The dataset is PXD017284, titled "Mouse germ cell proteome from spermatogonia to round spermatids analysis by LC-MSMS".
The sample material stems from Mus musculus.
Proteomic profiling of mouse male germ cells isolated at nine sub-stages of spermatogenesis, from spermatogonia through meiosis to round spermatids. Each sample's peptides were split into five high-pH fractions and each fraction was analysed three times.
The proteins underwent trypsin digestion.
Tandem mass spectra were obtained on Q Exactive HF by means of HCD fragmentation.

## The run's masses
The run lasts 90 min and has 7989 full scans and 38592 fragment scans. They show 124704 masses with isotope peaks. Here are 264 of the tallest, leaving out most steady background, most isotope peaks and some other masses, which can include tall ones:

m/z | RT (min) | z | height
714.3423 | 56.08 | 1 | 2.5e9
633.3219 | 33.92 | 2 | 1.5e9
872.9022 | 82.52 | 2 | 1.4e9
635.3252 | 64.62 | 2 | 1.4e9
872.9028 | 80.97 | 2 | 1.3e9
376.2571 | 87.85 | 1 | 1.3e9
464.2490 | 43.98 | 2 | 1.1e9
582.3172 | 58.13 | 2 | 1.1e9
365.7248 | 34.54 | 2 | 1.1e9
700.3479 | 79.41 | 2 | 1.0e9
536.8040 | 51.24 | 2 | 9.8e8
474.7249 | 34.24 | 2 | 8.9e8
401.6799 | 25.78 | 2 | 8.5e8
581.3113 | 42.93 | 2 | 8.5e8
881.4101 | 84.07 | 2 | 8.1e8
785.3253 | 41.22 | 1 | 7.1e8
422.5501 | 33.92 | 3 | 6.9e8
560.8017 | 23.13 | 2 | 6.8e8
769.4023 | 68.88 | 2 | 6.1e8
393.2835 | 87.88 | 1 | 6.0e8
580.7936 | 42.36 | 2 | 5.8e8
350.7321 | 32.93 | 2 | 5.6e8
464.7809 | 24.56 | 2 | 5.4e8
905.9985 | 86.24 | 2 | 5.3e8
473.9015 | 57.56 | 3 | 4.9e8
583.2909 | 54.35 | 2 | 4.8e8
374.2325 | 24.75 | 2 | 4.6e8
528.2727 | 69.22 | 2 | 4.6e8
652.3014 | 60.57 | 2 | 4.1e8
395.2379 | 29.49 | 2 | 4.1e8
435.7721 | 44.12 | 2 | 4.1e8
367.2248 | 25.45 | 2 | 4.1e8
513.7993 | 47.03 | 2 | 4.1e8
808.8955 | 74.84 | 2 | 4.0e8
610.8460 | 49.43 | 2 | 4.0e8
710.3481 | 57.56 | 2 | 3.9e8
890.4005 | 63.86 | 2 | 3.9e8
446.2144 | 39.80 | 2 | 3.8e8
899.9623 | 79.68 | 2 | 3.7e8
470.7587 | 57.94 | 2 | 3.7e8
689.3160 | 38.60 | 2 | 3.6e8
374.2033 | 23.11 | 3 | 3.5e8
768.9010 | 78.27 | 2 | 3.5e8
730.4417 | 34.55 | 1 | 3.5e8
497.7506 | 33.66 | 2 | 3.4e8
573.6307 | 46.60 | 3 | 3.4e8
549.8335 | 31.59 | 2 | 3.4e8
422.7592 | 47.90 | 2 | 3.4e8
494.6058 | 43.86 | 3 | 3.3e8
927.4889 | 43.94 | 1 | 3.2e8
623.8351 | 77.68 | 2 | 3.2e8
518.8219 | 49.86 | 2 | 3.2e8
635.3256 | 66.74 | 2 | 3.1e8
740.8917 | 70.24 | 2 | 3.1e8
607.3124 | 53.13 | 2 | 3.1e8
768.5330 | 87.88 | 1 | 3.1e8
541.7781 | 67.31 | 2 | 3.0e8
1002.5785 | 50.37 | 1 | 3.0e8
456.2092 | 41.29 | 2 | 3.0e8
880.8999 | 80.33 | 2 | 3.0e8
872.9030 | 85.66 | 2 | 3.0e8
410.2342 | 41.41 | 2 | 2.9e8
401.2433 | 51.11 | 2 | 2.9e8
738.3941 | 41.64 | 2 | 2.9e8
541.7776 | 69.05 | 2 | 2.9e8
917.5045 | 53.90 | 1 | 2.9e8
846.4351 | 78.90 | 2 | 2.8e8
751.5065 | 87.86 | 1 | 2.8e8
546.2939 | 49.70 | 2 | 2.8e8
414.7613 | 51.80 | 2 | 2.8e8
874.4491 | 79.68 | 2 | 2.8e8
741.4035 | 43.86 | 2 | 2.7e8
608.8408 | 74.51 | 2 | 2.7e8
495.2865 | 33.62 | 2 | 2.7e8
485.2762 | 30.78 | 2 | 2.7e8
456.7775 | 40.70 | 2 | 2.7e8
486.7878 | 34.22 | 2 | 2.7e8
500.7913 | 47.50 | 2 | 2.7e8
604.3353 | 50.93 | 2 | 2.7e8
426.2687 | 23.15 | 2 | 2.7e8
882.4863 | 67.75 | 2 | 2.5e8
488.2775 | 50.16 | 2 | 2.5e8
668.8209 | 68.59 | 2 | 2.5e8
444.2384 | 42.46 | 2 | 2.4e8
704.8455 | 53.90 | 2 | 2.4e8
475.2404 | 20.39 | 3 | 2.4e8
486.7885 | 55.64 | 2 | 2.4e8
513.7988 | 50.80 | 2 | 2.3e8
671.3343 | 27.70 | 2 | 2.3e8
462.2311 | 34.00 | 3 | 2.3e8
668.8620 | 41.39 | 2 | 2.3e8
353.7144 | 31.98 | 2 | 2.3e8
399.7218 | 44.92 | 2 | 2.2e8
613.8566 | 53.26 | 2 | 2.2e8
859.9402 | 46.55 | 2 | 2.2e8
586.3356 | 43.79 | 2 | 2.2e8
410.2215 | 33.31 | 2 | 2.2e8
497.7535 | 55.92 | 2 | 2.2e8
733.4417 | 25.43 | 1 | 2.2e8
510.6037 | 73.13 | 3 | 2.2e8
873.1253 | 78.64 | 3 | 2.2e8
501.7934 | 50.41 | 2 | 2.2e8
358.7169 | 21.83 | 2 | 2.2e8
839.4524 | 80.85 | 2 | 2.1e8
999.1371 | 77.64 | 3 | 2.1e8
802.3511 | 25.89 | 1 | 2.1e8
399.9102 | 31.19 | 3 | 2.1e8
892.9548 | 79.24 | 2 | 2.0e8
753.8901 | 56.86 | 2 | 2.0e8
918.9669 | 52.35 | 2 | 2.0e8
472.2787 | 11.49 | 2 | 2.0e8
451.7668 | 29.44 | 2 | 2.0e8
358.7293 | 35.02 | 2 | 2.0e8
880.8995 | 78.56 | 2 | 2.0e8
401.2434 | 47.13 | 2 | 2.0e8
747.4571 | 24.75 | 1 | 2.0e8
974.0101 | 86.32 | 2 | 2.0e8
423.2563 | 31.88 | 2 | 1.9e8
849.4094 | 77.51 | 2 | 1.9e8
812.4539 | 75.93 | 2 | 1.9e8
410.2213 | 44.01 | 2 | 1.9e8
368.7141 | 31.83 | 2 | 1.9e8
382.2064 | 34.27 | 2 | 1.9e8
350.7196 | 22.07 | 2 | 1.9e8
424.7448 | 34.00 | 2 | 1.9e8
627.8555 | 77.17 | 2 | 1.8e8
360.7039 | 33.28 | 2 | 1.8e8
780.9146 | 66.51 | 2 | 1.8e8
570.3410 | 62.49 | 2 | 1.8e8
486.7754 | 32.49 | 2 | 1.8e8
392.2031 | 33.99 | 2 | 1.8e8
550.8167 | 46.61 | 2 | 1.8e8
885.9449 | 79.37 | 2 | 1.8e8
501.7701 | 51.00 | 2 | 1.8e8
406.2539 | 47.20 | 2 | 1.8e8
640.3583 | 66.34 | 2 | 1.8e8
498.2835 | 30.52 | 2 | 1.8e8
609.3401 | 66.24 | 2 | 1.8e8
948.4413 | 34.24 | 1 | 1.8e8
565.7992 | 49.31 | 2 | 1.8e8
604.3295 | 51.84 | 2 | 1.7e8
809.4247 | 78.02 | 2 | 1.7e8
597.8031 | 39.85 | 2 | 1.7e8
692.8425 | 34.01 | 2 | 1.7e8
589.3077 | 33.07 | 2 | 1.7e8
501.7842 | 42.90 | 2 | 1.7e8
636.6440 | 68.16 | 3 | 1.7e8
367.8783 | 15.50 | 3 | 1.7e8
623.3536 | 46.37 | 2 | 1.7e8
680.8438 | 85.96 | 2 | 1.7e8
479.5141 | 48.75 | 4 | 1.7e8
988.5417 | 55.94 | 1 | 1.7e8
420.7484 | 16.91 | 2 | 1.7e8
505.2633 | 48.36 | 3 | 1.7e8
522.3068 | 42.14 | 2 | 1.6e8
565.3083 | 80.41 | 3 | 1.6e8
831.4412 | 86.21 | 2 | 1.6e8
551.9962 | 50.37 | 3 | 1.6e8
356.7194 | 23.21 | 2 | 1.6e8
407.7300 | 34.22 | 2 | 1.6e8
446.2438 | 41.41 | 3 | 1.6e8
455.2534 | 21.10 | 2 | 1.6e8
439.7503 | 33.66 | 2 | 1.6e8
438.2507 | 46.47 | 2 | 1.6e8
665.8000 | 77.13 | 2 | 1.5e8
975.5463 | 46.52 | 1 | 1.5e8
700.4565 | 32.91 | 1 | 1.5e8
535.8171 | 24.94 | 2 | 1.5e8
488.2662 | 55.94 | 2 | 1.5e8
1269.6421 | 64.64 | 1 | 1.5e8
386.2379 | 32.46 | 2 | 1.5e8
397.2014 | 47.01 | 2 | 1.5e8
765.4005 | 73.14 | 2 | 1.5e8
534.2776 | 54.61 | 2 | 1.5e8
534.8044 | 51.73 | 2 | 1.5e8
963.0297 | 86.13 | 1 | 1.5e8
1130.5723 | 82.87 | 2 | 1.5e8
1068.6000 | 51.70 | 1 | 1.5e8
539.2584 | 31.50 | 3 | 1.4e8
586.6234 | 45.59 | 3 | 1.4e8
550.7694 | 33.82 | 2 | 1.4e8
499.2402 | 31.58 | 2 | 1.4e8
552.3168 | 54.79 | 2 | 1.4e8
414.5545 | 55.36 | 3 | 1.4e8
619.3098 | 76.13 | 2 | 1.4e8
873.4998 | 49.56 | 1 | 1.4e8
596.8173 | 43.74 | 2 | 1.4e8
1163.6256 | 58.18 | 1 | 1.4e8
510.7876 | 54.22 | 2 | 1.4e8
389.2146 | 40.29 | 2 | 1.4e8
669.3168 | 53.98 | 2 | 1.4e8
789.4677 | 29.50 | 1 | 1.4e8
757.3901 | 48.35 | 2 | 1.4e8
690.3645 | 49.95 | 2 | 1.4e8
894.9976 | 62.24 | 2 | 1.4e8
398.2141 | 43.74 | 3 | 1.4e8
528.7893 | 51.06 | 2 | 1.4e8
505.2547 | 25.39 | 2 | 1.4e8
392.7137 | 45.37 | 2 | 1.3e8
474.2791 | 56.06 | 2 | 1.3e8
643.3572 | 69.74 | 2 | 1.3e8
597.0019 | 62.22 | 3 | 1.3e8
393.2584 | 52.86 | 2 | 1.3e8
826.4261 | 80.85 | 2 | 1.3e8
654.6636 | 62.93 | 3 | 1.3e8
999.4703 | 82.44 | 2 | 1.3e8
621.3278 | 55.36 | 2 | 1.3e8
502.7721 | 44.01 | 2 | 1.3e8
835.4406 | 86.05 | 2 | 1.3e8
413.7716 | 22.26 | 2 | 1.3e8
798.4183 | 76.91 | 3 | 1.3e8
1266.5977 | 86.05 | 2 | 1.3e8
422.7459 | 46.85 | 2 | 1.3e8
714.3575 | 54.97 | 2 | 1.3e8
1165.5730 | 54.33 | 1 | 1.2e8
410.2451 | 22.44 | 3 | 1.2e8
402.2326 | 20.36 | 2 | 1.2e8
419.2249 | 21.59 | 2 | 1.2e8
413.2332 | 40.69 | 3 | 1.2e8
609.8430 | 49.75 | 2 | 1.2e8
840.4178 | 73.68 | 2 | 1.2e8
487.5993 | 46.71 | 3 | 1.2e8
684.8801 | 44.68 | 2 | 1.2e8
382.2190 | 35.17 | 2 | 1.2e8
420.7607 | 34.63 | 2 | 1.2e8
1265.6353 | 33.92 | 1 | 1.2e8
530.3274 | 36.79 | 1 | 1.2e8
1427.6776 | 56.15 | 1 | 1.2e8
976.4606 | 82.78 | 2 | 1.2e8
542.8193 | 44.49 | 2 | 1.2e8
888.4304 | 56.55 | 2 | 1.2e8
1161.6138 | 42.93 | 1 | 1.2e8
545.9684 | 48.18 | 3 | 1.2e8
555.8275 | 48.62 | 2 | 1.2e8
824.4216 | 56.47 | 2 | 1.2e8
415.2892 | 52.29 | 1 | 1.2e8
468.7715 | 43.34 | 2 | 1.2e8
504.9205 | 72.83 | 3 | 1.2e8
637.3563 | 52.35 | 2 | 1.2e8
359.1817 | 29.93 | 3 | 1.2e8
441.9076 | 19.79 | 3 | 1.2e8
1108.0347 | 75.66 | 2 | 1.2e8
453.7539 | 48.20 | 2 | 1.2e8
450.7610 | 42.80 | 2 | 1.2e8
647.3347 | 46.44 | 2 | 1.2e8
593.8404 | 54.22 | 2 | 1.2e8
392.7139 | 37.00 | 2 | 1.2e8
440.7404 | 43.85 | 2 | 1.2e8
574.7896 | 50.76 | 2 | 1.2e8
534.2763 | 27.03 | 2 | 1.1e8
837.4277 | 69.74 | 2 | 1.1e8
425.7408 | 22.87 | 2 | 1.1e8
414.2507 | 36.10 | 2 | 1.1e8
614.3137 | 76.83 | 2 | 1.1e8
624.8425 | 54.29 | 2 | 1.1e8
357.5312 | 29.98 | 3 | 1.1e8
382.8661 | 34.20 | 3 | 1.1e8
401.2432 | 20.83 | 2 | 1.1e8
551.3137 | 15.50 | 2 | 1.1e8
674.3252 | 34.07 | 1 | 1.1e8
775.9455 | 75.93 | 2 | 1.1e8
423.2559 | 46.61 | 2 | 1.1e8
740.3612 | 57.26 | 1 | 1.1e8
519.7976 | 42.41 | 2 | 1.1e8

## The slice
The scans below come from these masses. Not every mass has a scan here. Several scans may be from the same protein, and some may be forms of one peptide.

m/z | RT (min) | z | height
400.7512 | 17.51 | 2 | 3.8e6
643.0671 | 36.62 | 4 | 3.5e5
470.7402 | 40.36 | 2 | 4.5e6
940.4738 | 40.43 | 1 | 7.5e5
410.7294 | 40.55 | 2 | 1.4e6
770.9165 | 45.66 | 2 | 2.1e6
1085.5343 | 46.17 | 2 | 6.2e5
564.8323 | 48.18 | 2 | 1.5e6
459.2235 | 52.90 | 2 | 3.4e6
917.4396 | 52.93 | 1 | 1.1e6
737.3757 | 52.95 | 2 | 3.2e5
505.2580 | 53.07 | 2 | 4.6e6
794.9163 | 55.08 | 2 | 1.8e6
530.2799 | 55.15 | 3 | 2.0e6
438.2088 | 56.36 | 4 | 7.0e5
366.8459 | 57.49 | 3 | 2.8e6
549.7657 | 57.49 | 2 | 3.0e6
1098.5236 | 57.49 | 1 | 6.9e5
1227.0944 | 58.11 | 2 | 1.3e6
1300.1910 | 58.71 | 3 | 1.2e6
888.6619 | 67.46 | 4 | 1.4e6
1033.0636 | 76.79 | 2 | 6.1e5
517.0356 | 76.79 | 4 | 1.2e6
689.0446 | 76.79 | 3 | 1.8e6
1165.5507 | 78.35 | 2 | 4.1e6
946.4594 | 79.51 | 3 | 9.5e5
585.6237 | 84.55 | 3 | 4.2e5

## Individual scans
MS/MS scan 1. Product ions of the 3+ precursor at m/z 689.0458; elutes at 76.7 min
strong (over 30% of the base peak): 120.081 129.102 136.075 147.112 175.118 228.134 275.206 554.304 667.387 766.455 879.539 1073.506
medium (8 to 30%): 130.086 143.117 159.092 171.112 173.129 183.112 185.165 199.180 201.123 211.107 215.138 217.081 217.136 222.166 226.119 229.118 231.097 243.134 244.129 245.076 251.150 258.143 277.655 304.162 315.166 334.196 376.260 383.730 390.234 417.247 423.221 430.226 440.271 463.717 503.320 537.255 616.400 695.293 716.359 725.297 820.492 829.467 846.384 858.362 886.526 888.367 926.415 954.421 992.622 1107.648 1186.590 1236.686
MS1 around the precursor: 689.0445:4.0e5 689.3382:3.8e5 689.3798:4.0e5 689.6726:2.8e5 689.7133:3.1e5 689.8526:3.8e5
Annotated peaks: y1 (175.118), DI-CO internal (201.123), b2-NH3 (211.107), TI internal (215.138), DT internal (217.081), b2 (228.134), DI internal (229.118), IE internal (243.134), KD internal (244.129), ED internal (245.076), LH internal (251.150), y4 2+ (277.655), y2 (304.162), b3 (315.166), y5 2+ (334.196), y6 2+ (383.730), y3 (417.247), y7 2+ (440.271), b10 2+ (537.255), y4 (554.304), y5 (667.387), b7 (716.359), y6 (766.455), y7 (879.539), y8 (992.622), b10 (1073.506), y9 (1107.648), b11 (1186.590), y10 (1236.686)
Sequence: LNSGKDTIEDILVLHLER
Estimated probability: 99%
From: Type II inositol 1,4,5-trisphosphate 5-phosphatase (Inpp5b, Q8K337)

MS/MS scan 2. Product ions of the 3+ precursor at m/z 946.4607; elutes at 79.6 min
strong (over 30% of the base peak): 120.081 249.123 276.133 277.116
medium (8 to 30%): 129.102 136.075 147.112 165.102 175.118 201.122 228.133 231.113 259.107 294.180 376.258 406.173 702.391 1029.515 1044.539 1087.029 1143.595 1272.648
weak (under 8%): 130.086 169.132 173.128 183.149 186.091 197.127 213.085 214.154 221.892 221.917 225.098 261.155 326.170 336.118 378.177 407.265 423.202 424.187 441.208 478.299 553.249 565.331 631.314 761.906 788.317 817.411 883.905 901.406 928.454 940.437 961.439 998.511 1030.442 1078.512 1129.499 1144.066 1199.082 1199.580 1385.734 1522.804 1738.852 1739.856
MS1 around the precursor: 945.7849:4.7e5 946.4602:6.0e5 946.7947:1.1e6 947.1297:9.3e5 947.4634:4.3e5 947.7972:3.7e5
Annotated peaks: imm(F) (120.081), y1-H2O (129.102), y1-NH3 (130.086), imm(Y) (136.075), y1 (147.112), VT-CO internal (173.128), VT internal (201.122), HS internal (225.098), VQ internal (228.133), a2 (249.123), b2-H2O (259.107), FQ internal (276.133), b2 (277.116), y2 (294.180), DGY internal (336.118), b3-H2O (406.173), y3 (407.265), FFQ internal (423.202), b3 (424.187), y4 (478.299), y5 (565.331), y6 (702.391), y13 2+ (761.906), y7 (817.411), y8-NH3 (928.454), y18 2+ (1029.515), y9 (1044.539), y19-NH3 2+ (1078.512), y19 2+ (1087.029), y10 (1143.595), y21-NH3 2+ (1199.082), y21-NH3 2+ M+1 (1199.580), y11 (1272.648), y12 (1385.734), y13 (1522.804), y15 (1738.852), y15 M+1 (1739.856)
Sequence: EFFQIDGYVTDHIEVVQDHSALFK
Estimated probability: 99%
From: KIF-binding protein (Kifbp, Q6ZPU9)

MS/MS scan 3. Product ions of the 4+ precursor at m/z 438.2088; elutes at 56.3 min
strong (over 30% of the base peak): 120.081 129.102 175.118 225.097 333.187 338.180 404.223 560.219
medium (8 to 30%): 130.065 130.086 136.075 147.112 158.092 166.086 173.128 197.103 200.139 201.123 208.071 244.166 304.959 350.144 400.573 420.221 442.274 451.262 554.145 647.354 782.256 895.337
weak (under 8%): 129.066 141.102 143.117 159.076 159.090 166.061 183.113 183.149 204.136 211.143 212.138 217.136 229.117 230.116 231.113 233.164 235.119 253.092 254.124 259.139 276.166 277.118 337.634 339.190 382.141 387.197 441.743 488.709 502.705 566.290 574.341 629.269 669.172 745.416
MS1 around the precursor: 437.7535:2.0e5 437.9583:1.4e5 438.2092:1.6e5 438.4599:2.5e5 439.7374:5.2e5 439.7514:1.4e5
Annotated peaks: no ion series assigned
Sequence: not identified

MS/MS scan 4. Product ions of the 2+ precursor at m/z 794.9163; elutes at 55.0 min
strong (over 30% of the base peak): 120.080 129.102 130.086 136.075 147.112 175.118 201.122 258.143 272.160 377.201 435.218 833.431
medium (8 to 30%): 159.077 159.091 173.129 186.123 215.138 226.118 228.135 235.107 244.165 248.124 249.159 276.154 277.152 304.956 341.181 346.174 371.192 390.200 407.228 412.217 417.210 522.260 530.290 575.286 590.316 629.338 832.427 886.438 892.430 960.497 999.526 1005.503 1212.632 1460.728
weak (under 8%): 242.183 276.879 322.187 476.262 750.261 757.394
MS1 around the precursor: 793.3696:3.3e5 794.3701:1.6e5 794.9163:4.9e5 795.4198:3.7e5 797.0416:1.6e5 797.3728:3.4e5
Annotated peaks: y1-H2O (129.102), y1-NH3 (130.086), y1 (147.112), imm(W) (159.091), b2 (186.123), b3-NH3 (226.118), y2-H2O (258.143), y2 (276.154), IQE internal (371.192), y3 (377.201), y5 (590.316), b6 (629.338), b7 (757.394), b8 (886.438), y8 (960.497), b9 (999.526), b11 (1212.632), y13 (1460.728)
Sequence: KGGSWIQEINVTEK
Estimated probability: 99%
From: DNA-dependent protein kinase catalytic subunit (Prkdc, P97313)

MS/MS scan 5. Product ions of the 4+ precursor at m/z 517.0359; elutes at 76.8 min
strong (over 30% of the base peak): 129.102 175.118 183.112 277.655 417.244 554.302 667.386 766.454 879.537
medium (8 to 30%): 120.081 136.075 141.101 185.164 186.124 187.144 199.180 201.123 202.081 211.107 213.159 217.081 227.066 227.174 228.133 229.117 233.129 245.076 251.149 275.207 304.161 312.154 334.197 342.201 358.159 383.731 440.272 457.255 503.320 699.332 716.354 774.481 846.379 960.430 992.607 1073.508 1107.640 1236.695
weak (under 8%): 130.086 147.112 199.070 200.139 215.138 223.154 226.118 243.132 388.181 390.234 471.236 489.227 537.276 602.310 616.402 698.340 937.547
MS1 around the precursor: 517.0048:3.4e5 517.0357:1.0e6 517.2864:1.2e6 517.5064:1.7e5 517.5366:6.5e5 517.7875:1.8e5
Same neutral mass as scan 1, in a different charge state and at about the same time. Shared peaks include that scan's y5, y5 2+, y6, y6 2+, y7, y7 2+, y9 and y10.
Annotated peaks: y1 (175.118), LV-CO internal (185.164), GK internal (186.124), TI-CO internal (187.144), DT-H2O internal (199.070), IL-CO internal (199.180), a2 (200.139), DI-CO internal (201.123), NS internal (202.081), b2-NH3 (211.107), LV internal (213.159), TI internal (215.138), DT internal (217.081), LH-CO internal (223.154), ED-H2O internal (227.066), IL internal (227.174), b2 (228.133), DI internal (229.117), IE internal (243.132), ED internal (245.076), LH internal (251.149), y4 2+ (277.655), y2 (304.161), y5 2+ (334.197), DIL internal (342.201), IED internal (358.159), y6 2+ (383.731), SGKD internal (388.181), y3 (417.244), y7 2+ (440.272), y4-NH3 (537.276), y4 (554.302), y5 (667.386), b7-H2O (698.340), b7-NH3 (699.332), b7 (716.354), y6 (766.454), y7 (879.537), b10 (1073.508), y9 (1107.640), y10 (1236.695)
Sequence: LNSGKDTIEDILVLHLER
Estimated probability: 99%
From: Type II inositol 1,4,5-trisphosphate 5-phosphatase (Inpp5b, Q8K337)

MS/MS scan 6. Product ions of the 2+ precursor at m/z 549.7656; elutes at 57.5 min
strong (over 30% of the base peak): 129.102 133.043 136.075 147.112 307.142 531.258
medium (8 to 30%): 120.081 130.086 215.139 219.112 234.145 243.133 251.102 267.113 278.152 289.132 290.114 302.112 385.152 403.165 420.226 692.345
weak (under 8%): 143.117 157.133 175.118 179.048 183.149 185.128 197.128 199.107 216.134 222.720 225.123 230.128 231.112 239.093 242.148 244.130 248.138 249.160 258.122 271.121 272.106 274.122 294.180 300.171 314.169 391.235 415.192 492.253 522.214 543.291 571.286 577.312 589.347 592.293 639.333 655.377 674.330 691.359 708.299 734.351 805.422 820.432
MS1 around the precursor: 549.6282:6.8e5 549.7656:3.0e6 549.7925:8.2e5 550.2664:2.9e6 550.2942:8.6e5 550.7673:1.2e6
Annotated peaks: y1-H2O (129.102), y1-NH3 (130.086), imm(Y) (136.075), y1 (147.112), a2 (251.102), y2 (278.152), y3 (391.235), y7 2+ (492.253), b4 (522.214), KDWL internal (543.291), y4 (577.312), y5-H2O (674.330), y5 (692.345), b5 (708.299), y6 (820.432)
Sequence: DYKDWLMK
Estimated probability: 99%
From: DNA-dependent protein kinase catalytic subunit (Prkdc, P97313)

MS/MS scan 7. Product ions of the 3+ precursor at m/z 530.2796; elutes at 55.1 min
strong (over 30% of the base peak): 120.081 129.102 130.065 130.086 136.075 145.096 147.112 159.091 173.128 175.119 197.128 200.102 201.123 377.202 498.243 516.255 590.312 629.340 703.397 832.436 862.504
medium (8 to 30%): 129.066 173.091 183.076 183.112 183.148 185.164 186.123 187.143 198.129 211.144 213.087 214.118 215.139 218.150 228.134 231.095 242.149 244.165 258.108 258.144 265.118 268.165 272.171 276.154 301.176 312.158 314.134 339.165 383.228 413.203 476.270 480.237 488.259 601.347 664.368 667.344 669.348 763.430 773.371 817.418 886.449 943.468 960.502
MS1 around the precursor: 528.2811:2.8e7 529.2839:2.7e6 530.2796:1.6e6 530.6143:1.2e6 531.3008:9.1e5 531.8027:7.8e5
Same neutral mass as scan 4, in a different charge state and at about the same time. Shared peaks include that scan's b2, b6, b8, y1, y2, y3, y5 and y8.
Annotated peaks: y1-H2O (129.102), y1-NH3 (130.086), y1 (147.112), imm(W) (159.091), b2 (186.123), y2-H2O (258.144), y2 (276.154), y3 (377.202), y4 (476.270), a5 (488.259), b5-H2O (498.243), b5 (516.255), y5 (590.312), a6 (601.347), b6 (629.340), y6 (703.397), y7 (832.436), b8 (886.449), y8-NH3 (943.468), y8 (960.502)
Sequence: KGGSWIQEINVTEK
Estimated probability: 99%
From: DNA-dependent protein kinase catalytic subunit (Prkdc, P97313)

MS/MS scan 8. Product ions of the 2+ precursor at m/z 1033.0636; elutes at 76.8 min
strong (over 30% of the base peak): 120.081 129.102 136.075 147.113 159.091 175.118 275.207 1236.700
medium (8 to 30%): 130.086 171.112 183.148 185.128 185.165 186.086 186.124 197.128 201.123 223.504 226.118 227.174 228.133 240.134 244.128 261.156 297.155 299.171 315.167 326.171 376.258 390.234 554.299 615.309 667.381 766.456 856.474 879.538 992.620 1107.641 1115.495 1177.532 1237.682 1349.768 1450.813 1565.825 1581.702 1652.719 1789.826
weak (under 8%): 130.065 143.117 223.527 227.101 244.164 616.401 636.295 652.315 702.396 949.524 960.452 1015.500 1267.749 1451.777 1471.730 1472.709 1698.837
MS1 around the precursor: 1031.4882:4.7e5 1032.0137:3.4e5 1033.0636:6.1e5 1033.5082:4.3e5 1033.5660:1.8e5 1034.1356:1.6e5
The same neutral mass as scan 5, in a different charge state and at about the same time. Recurring here: scan 5's b2, y1, y4, y5, y6, y7, y9 and y10.
Annotated peaks: y1 (175.118), b2 (228.133), b3-H2O (297.155), b3 (315.167), y4 (554.299), b6 (615.309), y5 (667.381), y6 (766.456), y7 (879.538), y8 (992.620), y9 (1107.641), y10 (1236.700), y11 (1349.768), y12 (1450.813), y13 (1565.825)
Sequence: LNSGKDTIEDILVLHLER
Estimated probability: 99%
From: Type II inositol 1,4,5-trisphosphate 5-phosphatase (Inpp5b, Q8K337)

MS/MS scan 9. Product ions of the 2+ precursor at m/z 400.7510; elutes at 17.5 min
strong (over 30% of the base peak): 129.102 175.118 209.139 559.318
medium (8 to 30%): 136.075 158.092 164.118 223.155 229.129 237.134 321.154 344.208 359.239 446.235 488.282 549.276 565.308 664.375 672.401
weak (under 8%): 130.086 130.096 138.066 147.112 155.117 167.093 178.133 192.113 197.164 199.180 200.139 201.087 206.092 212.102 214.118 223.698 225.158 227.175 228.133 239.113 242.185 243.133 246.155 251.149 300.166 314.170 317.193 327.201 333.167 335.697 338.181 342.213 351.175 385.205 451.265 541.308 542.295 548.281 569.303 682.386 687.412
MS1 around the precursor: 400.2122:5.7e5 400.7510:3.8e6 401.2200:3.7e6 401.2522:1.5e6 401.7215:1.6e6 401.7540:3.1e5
Annotated peaks: y1-NH3 (158.092), y1 (175.118), b2-NH3 (225.158), y2-NH3 (229.129), b2 (242.185), y2 (246.155), y3-NH3 (300.166), LEA internal (314.170), y3 (317.193), LEAA internal (385.205), y4 (446.235), y5-H2O (541.308), y5-NH3 (542.295), y5 (559.318), y6 (672.401)
Sequence: KLLEAAR
Estimated probability: 75%
Runners-up: LKAEIAR (prob. 20%)
More than one sequence is compatible with the scan.
From: RNA polymerase-associated protein CTR9 homolog (Ctr9, Q62018) (or a close relative), if the peptide is right

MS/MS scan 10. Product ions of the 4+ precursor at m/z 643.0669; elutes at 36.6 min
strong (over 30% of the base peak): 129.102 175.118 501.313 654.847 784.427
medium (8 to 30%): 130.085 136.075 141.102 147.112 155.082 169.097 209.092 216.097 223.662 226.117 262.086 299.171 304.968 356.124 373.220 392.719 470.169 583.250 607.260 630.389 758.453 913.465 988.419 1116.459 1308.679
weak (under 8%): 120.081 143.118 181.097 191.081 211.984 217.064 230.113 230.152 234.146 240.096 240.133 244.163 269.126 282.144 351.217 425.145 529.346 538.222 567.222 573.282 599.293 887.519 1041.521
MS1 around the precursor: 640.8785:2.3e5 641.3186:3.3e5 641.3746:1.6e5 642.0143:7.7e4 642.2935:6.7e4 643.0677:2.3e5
Annotated peaks: y1 (175.118), b2-H2O (209.092), NLA internal (299.171), b3-H2O (356.124), y3 (373.220), y7 2+ (392.719), b4-H2O (470.169), y4 (501.313), b5-H2O (583.250), y12 2+ (654.847), y7 (784.427), y8 (913.465), y9 (1041.521), y12 (1308.679)
Sequence: EPM(+15.99)NLASQMNKPGIQEPADKPTR selected as M+1
Estimated probability: 90%
From: Protein SCAI (Scai, Q8C8N2)

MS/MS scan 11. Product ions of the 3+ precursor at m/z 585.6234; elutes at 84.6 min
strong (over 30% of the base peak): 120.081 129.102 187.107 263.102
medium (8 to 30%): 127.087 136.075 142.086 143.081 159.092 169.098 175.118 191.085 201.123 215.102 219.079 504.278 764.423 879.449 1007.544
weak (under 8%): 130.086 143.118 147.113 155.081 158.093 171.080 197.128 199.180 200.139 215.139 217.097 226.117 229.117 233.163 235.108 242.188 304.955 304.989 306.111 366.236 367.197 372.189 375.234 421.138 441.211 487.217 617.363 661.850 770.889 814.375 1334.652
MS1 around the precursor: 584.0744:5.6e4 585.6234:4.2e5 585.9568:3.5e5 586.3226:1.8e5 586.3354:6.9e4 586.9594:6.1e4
Annotated peaks: imm(F) (120.081), y1-NH3 (158.093), y1 (175.118), a2 (187.107), SM-CO internal (191.085), SI internal (201.123), b2 (215.102), SM internal (219.079), DL internal (229.117), DF-CO internal (235.108), LK internal (242.188), DF internal (263.102), SMS internal (306.111), y3 (375.234), SMSD internal (421.138), b9-H2O 2+ (487.217), y4 (504.278), y5 (617.363), y11 2+ (661.850), y6 (764.423), y13 2+ (770.889), y7 (879.449), y8 (1007.544)
Sequence: DVSMSDLKDFLESIR
Estimated probability: 99%
From: Exocyst complex component 6B (Exoc6b, A6H5Z3)

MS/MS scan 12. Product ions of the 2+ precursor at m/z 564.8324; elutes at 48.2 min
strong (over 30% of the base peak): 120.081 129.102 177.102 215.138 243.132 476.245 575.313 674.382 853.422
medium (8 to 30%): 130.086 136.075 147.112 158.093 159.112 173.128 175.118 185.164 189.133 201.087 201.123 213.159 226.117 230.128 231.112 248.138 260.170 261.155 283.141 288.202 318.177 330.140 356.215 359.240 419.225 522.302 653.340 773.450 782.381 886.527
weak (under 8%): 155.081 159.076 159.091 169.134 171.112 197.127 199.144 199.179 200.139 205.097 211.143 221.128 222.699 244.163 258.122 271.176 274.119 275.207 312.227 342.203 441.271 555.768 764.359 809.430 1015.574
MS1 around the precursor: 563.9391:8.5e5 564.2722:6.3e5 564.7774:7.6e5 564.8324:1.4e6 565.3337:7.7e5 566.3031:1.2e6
Annotated peaks: y1-H2O (129.102), y1-NH3 (130.086), y1 (147.112), a2 (215.138), b2 (243.132), y2 (261.155), IVV internal (312.227), y3 (318.177), GTGN internal (330.140), EIV internal (342.203), b3 (356.215), y4 (419.225), EIVV internal (441.271), y5 (476.245), y6 (575.313), y7 (674.382), y8 (773.450), y9 (886.527), y10 (1015.574)
Sequence: IEIVVVGTGNK
Estimated probability: 99%
From: NADH dehydrogenase [ubiquinone] 1 alpha subcomplex assembly factor 3 (Ndufaf3, Q9JKL4)

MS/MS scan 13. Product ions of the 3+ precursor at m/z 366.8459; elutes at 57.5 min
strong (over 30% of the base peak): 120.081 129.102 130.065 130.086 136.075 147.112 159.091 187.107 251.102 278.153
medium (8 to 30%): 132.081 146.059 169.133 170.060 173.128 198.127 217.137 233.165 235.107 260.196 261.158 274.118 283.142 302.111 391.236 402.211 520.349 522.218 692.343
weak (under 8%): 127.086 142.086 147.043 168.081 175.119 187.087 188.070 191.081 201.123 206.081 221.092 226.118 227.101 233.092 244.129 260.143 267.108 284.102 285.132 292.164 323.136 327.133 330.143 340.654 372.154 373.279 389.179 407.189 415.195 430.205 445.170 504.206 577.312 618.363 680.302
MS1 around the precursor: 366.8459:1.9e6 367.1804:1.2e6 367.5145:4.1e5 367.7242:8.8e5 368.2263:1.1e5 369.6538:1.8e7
Same neutral mass as scan 6, at another charge and at about the same time. The peaks in common include that scan's b4, y1, y2, y3, y4 and y5.
Annotated peaks: y1-H2O (129.102), y1-NH3 (130.086), imm(Y) (136.075), y1 (147.112), imm(W) (159.091), KD internal (244.129), a2 (251.102), y2-H2O (260.143), DW-CO internal (274.118), y2 (278.153), YK internal (292.164), DW internal (302.111), b3-H2O (389.179), y3 (391.236), y6-NH3 2+ (402.211), b3 (407.189), DWL internal (415.195), KDW internal (430.205), b4-H2O (504.206), b4 (522.218), y4 (577.312), y5 (692.343)
Sequence: DYKDWLMK
Estimated probability: 98%
From: DNA-dependent protein kinase catalytic subunit (Prkdc, P97313)

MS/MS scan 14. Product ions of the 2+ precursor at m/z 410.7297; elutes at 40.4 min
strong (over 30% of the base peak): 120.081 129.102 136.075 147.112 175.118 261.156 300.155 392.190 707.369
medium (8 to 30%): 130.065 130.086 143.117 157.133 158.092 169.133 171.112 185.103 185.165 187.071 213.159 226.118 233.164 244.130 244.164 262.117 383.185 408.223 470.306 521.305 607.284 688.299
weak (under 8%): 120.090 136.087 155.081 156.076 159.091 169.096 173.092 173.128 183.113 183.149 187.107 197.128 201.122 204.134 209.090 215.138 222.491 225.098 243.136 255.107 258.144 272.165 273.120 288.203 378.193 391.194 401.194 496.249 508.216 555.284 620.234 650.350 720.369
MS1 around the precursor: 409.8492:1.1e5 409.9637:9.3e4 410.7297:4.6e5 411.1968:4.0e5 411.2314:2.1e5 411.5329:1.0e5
Annotated peaks: imm(F) (120.081), y1-H2O (129.102), y1-NH3 (130.086), a2 (143.117), y1 (147.112), b2 (171.112), y2-NH3 (244.130), y2 (261.156), b3 (300.155), y3-NH3 (391.194), y3 (408.223), y4 (521.305), y5 (650.350), y6 (707.369)
Sequence: IGELFNK
Estimated probability: 99%
From: DNA-dependent protein kinase catalytic subunit (Prkdc, P97313)

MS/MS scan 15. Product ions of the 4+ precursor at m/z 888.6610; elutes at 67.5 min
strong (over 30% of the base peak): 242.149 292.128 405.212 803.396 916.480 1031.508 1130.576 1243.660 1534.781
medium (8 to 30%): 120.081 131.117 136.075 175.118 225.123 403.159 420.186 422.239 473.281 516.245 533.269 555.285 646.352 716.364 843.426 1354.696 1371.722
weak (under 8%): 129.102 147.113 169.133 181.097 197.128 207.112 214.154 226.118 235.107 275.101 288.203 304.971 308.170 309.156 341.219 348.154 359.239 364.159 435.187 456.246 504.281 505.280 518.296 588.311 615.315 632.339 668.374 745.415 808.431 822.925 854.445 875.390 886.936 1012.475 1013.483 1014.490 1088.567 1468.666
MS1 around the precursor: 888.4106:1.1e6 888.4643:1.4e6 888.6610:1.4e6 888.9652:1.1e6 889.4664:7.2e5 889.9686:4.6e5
Annotated peaks: imm(F) (120.081), y1-H2O (129.102), imm(Y) (136.075), y1 (147.113), a2 (207.112), b2 (235.107), b3-H2O (364.159), y5 (555.285), y10 2+ (588.311), y17 3+ (615.315), y6 (668.374), y15 2+ (843.426), y7 (854.445), y16 2+ (886.936), y9 (1088.567)
Sequence: FSFEAPQTYQQEYSASPVEGQSPHWLPSHSK selected as M+2
Estimated probability: 90%
From: Zinc finger matrin-type protein 1 (Zmat1, Q3V0C1)

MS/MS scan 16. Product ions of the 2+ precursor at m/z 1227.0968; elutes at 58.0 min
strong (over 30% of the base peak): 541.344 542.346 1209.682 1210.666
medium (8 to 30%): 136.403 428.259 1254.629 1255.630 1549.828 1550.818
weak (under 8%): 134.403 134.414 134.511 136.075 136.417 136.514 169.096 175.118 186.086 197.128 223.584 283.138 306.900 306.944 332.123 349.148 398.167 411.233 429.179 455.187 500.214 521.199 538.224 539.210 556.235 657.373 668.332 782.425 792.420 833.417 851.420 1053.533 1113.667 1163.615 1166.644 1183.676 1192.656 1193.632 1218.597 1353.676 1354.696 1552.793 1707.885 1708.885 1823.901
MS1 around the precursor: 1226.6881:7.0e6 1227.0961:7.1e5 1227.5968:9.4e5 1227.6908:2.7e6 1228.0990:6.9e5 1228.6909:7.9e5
Annotated peaks: imm(Y) (136.075), y1 (175.118), b2 (186.086), b3-NH3 (332.123), b3 (349.148), b4-NH3 (429.179), b5-NH3 (500.214), y8 (792.420), p-NH3 2+ (1218.597), y12 (1254.629), y12 M+1 (1255.630), y15 (1549.828), y15 M+1 (1550.818), y17 (1707.885)
Sequence: QGYPANN(+0.98)GTPVVPTTYSSSVSGIR
Estimated probability: 30%
Runners-up: QGYPAN(+0.98)NGTPVVPTTYSSSVSGIR (prob. 5%)
These differ only in where the modification sits.
From: Small ribosomal subunit protein eS10 (Gm49804, A0A3B2W864), if the peptide is right

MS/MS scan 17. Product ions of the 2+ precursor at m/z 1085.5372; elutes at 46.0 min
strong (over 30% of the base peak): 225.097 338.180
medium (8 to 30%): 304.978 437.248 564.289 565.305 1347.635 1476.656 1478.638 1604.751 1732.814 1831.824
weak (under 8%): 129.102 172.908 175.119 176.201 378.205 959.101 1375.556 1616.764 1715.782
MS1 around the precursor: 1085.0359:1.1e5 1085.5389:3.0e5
Annotated peaks: y1 (175.119), b2 (225.097), b3 (338.180), b4 (437.248), y4 (564.289), b5 (565.305), y10 (1347.635), y11 (1476.656), y12 (1604.751), y13-NH3 (1715.782), y13 (1732.814)
Sequence: SHLVQKEENYTYIQNFR selected as M+1
Estimated probability: 99%
From: Type II inositol 1,4,5-trisphosphate 5-phosphatase (Inpp5b, Q8K337)

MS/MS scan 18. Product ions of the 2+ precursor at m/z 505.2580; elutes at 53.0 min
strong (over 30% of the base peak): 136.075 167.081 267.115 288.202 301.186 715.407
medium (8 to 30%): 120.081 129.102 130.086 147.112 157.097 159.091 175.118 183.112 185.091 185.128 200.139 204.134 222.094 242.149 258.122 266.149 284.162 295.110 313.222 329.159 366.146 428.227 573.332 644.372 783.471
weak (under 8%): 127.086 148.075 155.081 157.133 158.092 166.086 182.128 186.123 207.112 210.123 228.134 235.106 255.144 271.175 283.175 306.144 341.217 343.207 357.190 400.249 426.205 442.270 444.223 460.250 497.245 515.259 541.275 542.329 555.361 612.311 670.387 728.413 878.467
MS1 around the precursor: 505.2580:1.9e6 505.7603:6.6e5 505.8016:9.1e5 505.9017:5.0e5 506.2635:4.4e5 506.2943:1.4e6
Annotated peaks: imm(Y) (136.075), y1-NH3 (158.092), y1 (175.118), ALG internal (242.149), a2 (267.115), y2-NH3 (271.175), y2 (288.202), b2 (295.110), YAA internal (306.144), b3 (366.146), y4 (460.250), y5 (573.332), y6 (644.372), y7 (715.407), y8 (878.467)
Sequence: MYAALGDLR
Estimated probability: 99%
From: DNA-dependent protein kinase catalytic subunit (Prkdc, P97313)

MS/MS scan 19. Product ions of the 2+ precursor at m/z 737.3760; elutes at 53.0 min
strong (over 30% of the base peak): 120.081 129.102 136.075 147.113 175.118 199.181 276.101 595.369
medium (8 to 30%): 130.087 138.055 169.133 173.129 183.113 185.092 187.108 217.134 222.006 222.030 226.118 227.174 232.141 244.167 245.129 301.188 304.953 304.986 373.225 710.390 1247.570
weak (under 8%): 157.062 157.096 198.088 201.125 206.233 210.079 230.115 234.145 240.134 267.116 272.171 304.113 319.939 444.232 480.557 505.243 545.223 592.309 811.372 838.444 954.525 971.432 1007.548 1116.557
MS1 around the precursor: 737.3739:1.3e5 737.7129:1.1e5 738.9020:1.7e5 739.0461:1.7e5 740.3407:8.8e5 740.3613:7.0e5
Annotated peaks: imm(Y) (136.075), y1 (175.118), a2 (199.181), b2 (227.174), y2 (232.141), y5 (595.369), y6 (710.390), y7 (838.444), y9 (1116.557), y10 (1247.570)
Sequence: IIMYDQN(+0.98)HLLGR
Estimated probability: 99%
From: RNA polymerase-associated protein CTR9 homolog (Ctr9, Q62018)

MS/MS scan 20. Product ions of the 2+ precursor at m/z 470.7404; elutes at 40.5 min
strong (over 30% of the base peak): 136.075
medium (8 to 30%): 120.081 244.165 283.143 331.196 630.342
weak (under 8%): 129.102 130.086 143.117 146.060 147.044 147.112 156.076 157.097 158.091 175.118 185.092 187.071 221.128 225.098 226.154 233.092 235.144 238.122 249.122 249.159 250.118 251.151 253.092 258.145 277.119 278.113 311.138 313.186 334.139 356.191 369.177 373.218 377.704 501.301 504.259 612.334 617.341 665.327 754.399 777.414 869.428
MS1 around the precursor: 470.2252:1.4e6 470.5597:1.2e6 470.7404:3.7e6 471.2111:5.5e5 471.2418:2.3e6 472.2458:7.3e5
Annotated peaks: imm(F) (120.081), y1-H2O (129.102), y1-NH3 (130.086), imm(Y) (136.075), y1 (147.112), SP-CO internal (157.097), SP internal (185.092), EG internal (187.071), y2-H2O (226.154), y2 (244.165), FE-CO internal (249.122), GIS internal (258.145), FE internal (277.119), a2 (283.143), b2 (311.138), y3-H2O (313.186), y3 (331.196), FEG internal (334.139), y5 (501.301), y6-H2O (612.334), y6 (630.342), y7 (777.414)
Sequence: YFEGISPK
Estimated probability: 99%
From: DNA-dependent protein kinase catalytic subunit (Prkdc, P97313)

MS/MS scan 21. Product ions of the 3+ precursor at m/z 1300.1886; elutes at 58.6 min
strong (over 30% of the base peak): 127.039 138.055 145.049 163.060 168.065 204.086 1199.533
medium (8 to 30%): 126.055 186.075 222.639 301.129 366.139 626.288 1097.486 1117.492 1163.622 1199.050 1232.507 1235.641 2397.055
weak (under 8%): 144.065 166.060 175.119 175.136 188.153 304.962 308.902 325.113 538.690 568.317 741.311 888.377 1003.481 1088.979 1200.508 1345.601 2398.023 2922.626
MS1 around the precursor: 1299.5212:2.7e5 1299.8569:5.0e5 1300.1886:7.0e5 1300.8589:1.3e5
Annotated peaks: HexNAc fragment (138.055), HexNAc fragment (144.065), HexNAc-2H2O (168.065), y1 (175.119), HexNAc-H2O (186.075), HexNAc (204.086), b2 (301.129), HexHexNAc (366.139), y5 (626.288), y6 (741.311), y7 (888.377), Y0 2+ (1097.486), y10 (1117.492), Y1 2+ (1199.050), y11 (1232.507), y12 (1345.601), Y1 (2397.055)
Sequence: YHYN(+1702.58)GTLLDGTAFDNSYSR selected as M+2
Estimated probability: 90%
From: Peptidyl-prolyl cis-trans isomerase FKBP10 (Fkbp10, Q61576)

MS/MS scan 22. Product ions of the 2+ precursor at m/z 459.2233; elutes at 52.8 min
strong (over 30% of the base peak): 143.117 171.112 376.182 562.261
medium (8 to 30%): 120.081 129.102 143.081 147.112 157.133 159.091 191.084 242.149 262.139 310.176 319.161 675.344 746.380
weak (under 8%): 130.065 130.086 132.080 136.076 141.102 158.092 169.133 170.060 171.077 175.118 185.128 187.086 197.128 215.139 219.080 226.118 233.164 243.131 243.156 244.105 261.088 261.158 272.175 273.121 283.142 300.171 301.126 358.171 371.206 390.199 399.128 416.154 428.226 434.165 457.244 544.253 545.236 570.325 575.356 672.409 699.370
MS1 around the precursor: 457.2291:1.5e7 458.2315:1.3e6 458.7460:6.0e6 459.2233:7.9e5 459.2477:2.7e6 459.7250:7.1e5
Annotated peaks: imm(F) (120.081), y1-H2O (129.102), y1-NH3 (130.086), imm(Y) (136.076), y1 (147.112), a2 (191.084), b2 (219.080), y2 (310.176), y3 (457.244), y4 (570.325), y5 (699.370)
Sequence: SMELFYK
Estimated probability: 90%
From: DNA-dependent protein kinase catalytic subunit (Prkdc, P97313)
Probably mixed in: GIALWGGDK [z=2] - b2 (171.112), b3 (242.149), y2 (262.139), y3 (319.161), y4 (376.182), y5 (562.261), y6 (675.344), y7 (746.380)

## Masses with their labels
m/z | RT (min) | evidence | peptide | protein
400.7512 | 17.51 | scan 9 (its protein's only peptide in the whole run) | KLLEAAR (uncertain) | Ctr9 (or a close relative), if the peptide is right (rests on one peptide)
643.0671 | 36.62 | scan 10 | EPM(+15.99)NLASQMNKPGIQEPADKPTR selected as M+1 | Scai
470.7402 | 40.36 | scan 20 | YFEGISPK | Prkdc
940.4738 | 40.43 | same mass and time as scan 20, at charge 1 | YFEGISPK | Prkdc
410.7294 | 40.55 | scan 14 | IGELFNK | Prkdc
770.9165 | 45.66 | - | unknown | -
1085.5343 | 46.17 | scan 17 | SHLVQKEENYTYIQNFR selected as M+1 | Inpp5b
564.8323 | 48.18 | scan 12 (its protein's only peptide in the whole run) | IEIVVVGTGNK | Ndufaf3 (rests on one peptide)
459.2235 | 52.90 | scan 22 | SMELFYK | Prkdc
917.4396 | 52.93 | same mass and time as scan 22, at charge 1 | SMELFYK | Prkdc
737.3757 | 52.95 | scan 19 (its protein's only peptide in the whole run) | IIMYDQN(+0.98)HLLGR | Ctr9 (rests on one peptide)
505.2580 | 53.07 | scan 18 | MYAALGDLR | Prkdc
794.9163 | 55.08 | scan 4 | KGGSWIQEINVTEK | Prkdc
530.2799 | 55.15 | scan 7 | KGGSWIQEINVTEK | Prkdc
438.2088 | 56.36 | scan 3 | unknown | -
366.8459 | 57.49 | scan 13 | DYKDWLMK | Prkdc
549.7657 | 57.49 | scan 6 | DYKDWLMK | Prkdc
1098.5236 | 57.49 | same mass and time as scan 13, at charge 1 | DYKDWLMK | Prkdc
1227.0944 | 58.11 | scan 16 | QGYPANN(+0.98)GTPVVPTTYSSSVSGIR (only a guess) | Small ribosomal subunit protein eS10 (A0A3B2W864), if the peptide is right
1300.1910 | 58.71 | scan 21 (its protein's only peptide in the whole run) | YHYN(+1702.58)GTLLDGTAFDNSYSR selected as M+2 | Fkbp10 (rests on one peptide)
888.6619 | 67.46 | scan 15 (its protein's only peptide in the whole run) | FSFEAPQTYQQEYSASPVEGQSPHWLPSHSK selected as M+2 | Zmat1 (rests on one peptide)
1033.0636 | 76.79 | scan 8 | LNSGKDTIEDILVLHLER | Inpp5b
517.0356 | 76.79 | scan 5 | LNSGKDTIEDILVLHLER | Inpp5b
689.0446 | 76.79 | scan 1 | LNSGKDTIEDILVLHLER | Inpp5b
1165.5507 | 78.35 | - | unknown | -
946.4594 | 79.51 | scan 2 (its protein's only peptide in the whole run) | EFFQIDGYVTDHIEVVQDHSALFK | Kifbp (rests on one peptide)
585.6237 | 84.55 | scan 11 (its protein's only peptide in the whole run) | DVSMSDLKDFLESIR | Exoc6b (rests on one peptide)

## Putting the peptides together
- Scans 1, 5, 8 and 17: 2 peptides of Type II inositol 1,4,5-trisphosphate 5-phosphatase (Inpp5b, Q8K337). These scans cover residues 330-346 and 750-767 of its 993 residues.
- Scans 4, 6, 7, 13, 14, 18, 20 and 22: 6 peptides of DNA-dependent protein kinase catalytic subunit (Prkdc, P97313). These scans cover residues 149-155, 681-688, 1184-1190, 3613-3621, 3838-3845 and 4023-4036 of its 4128 residues.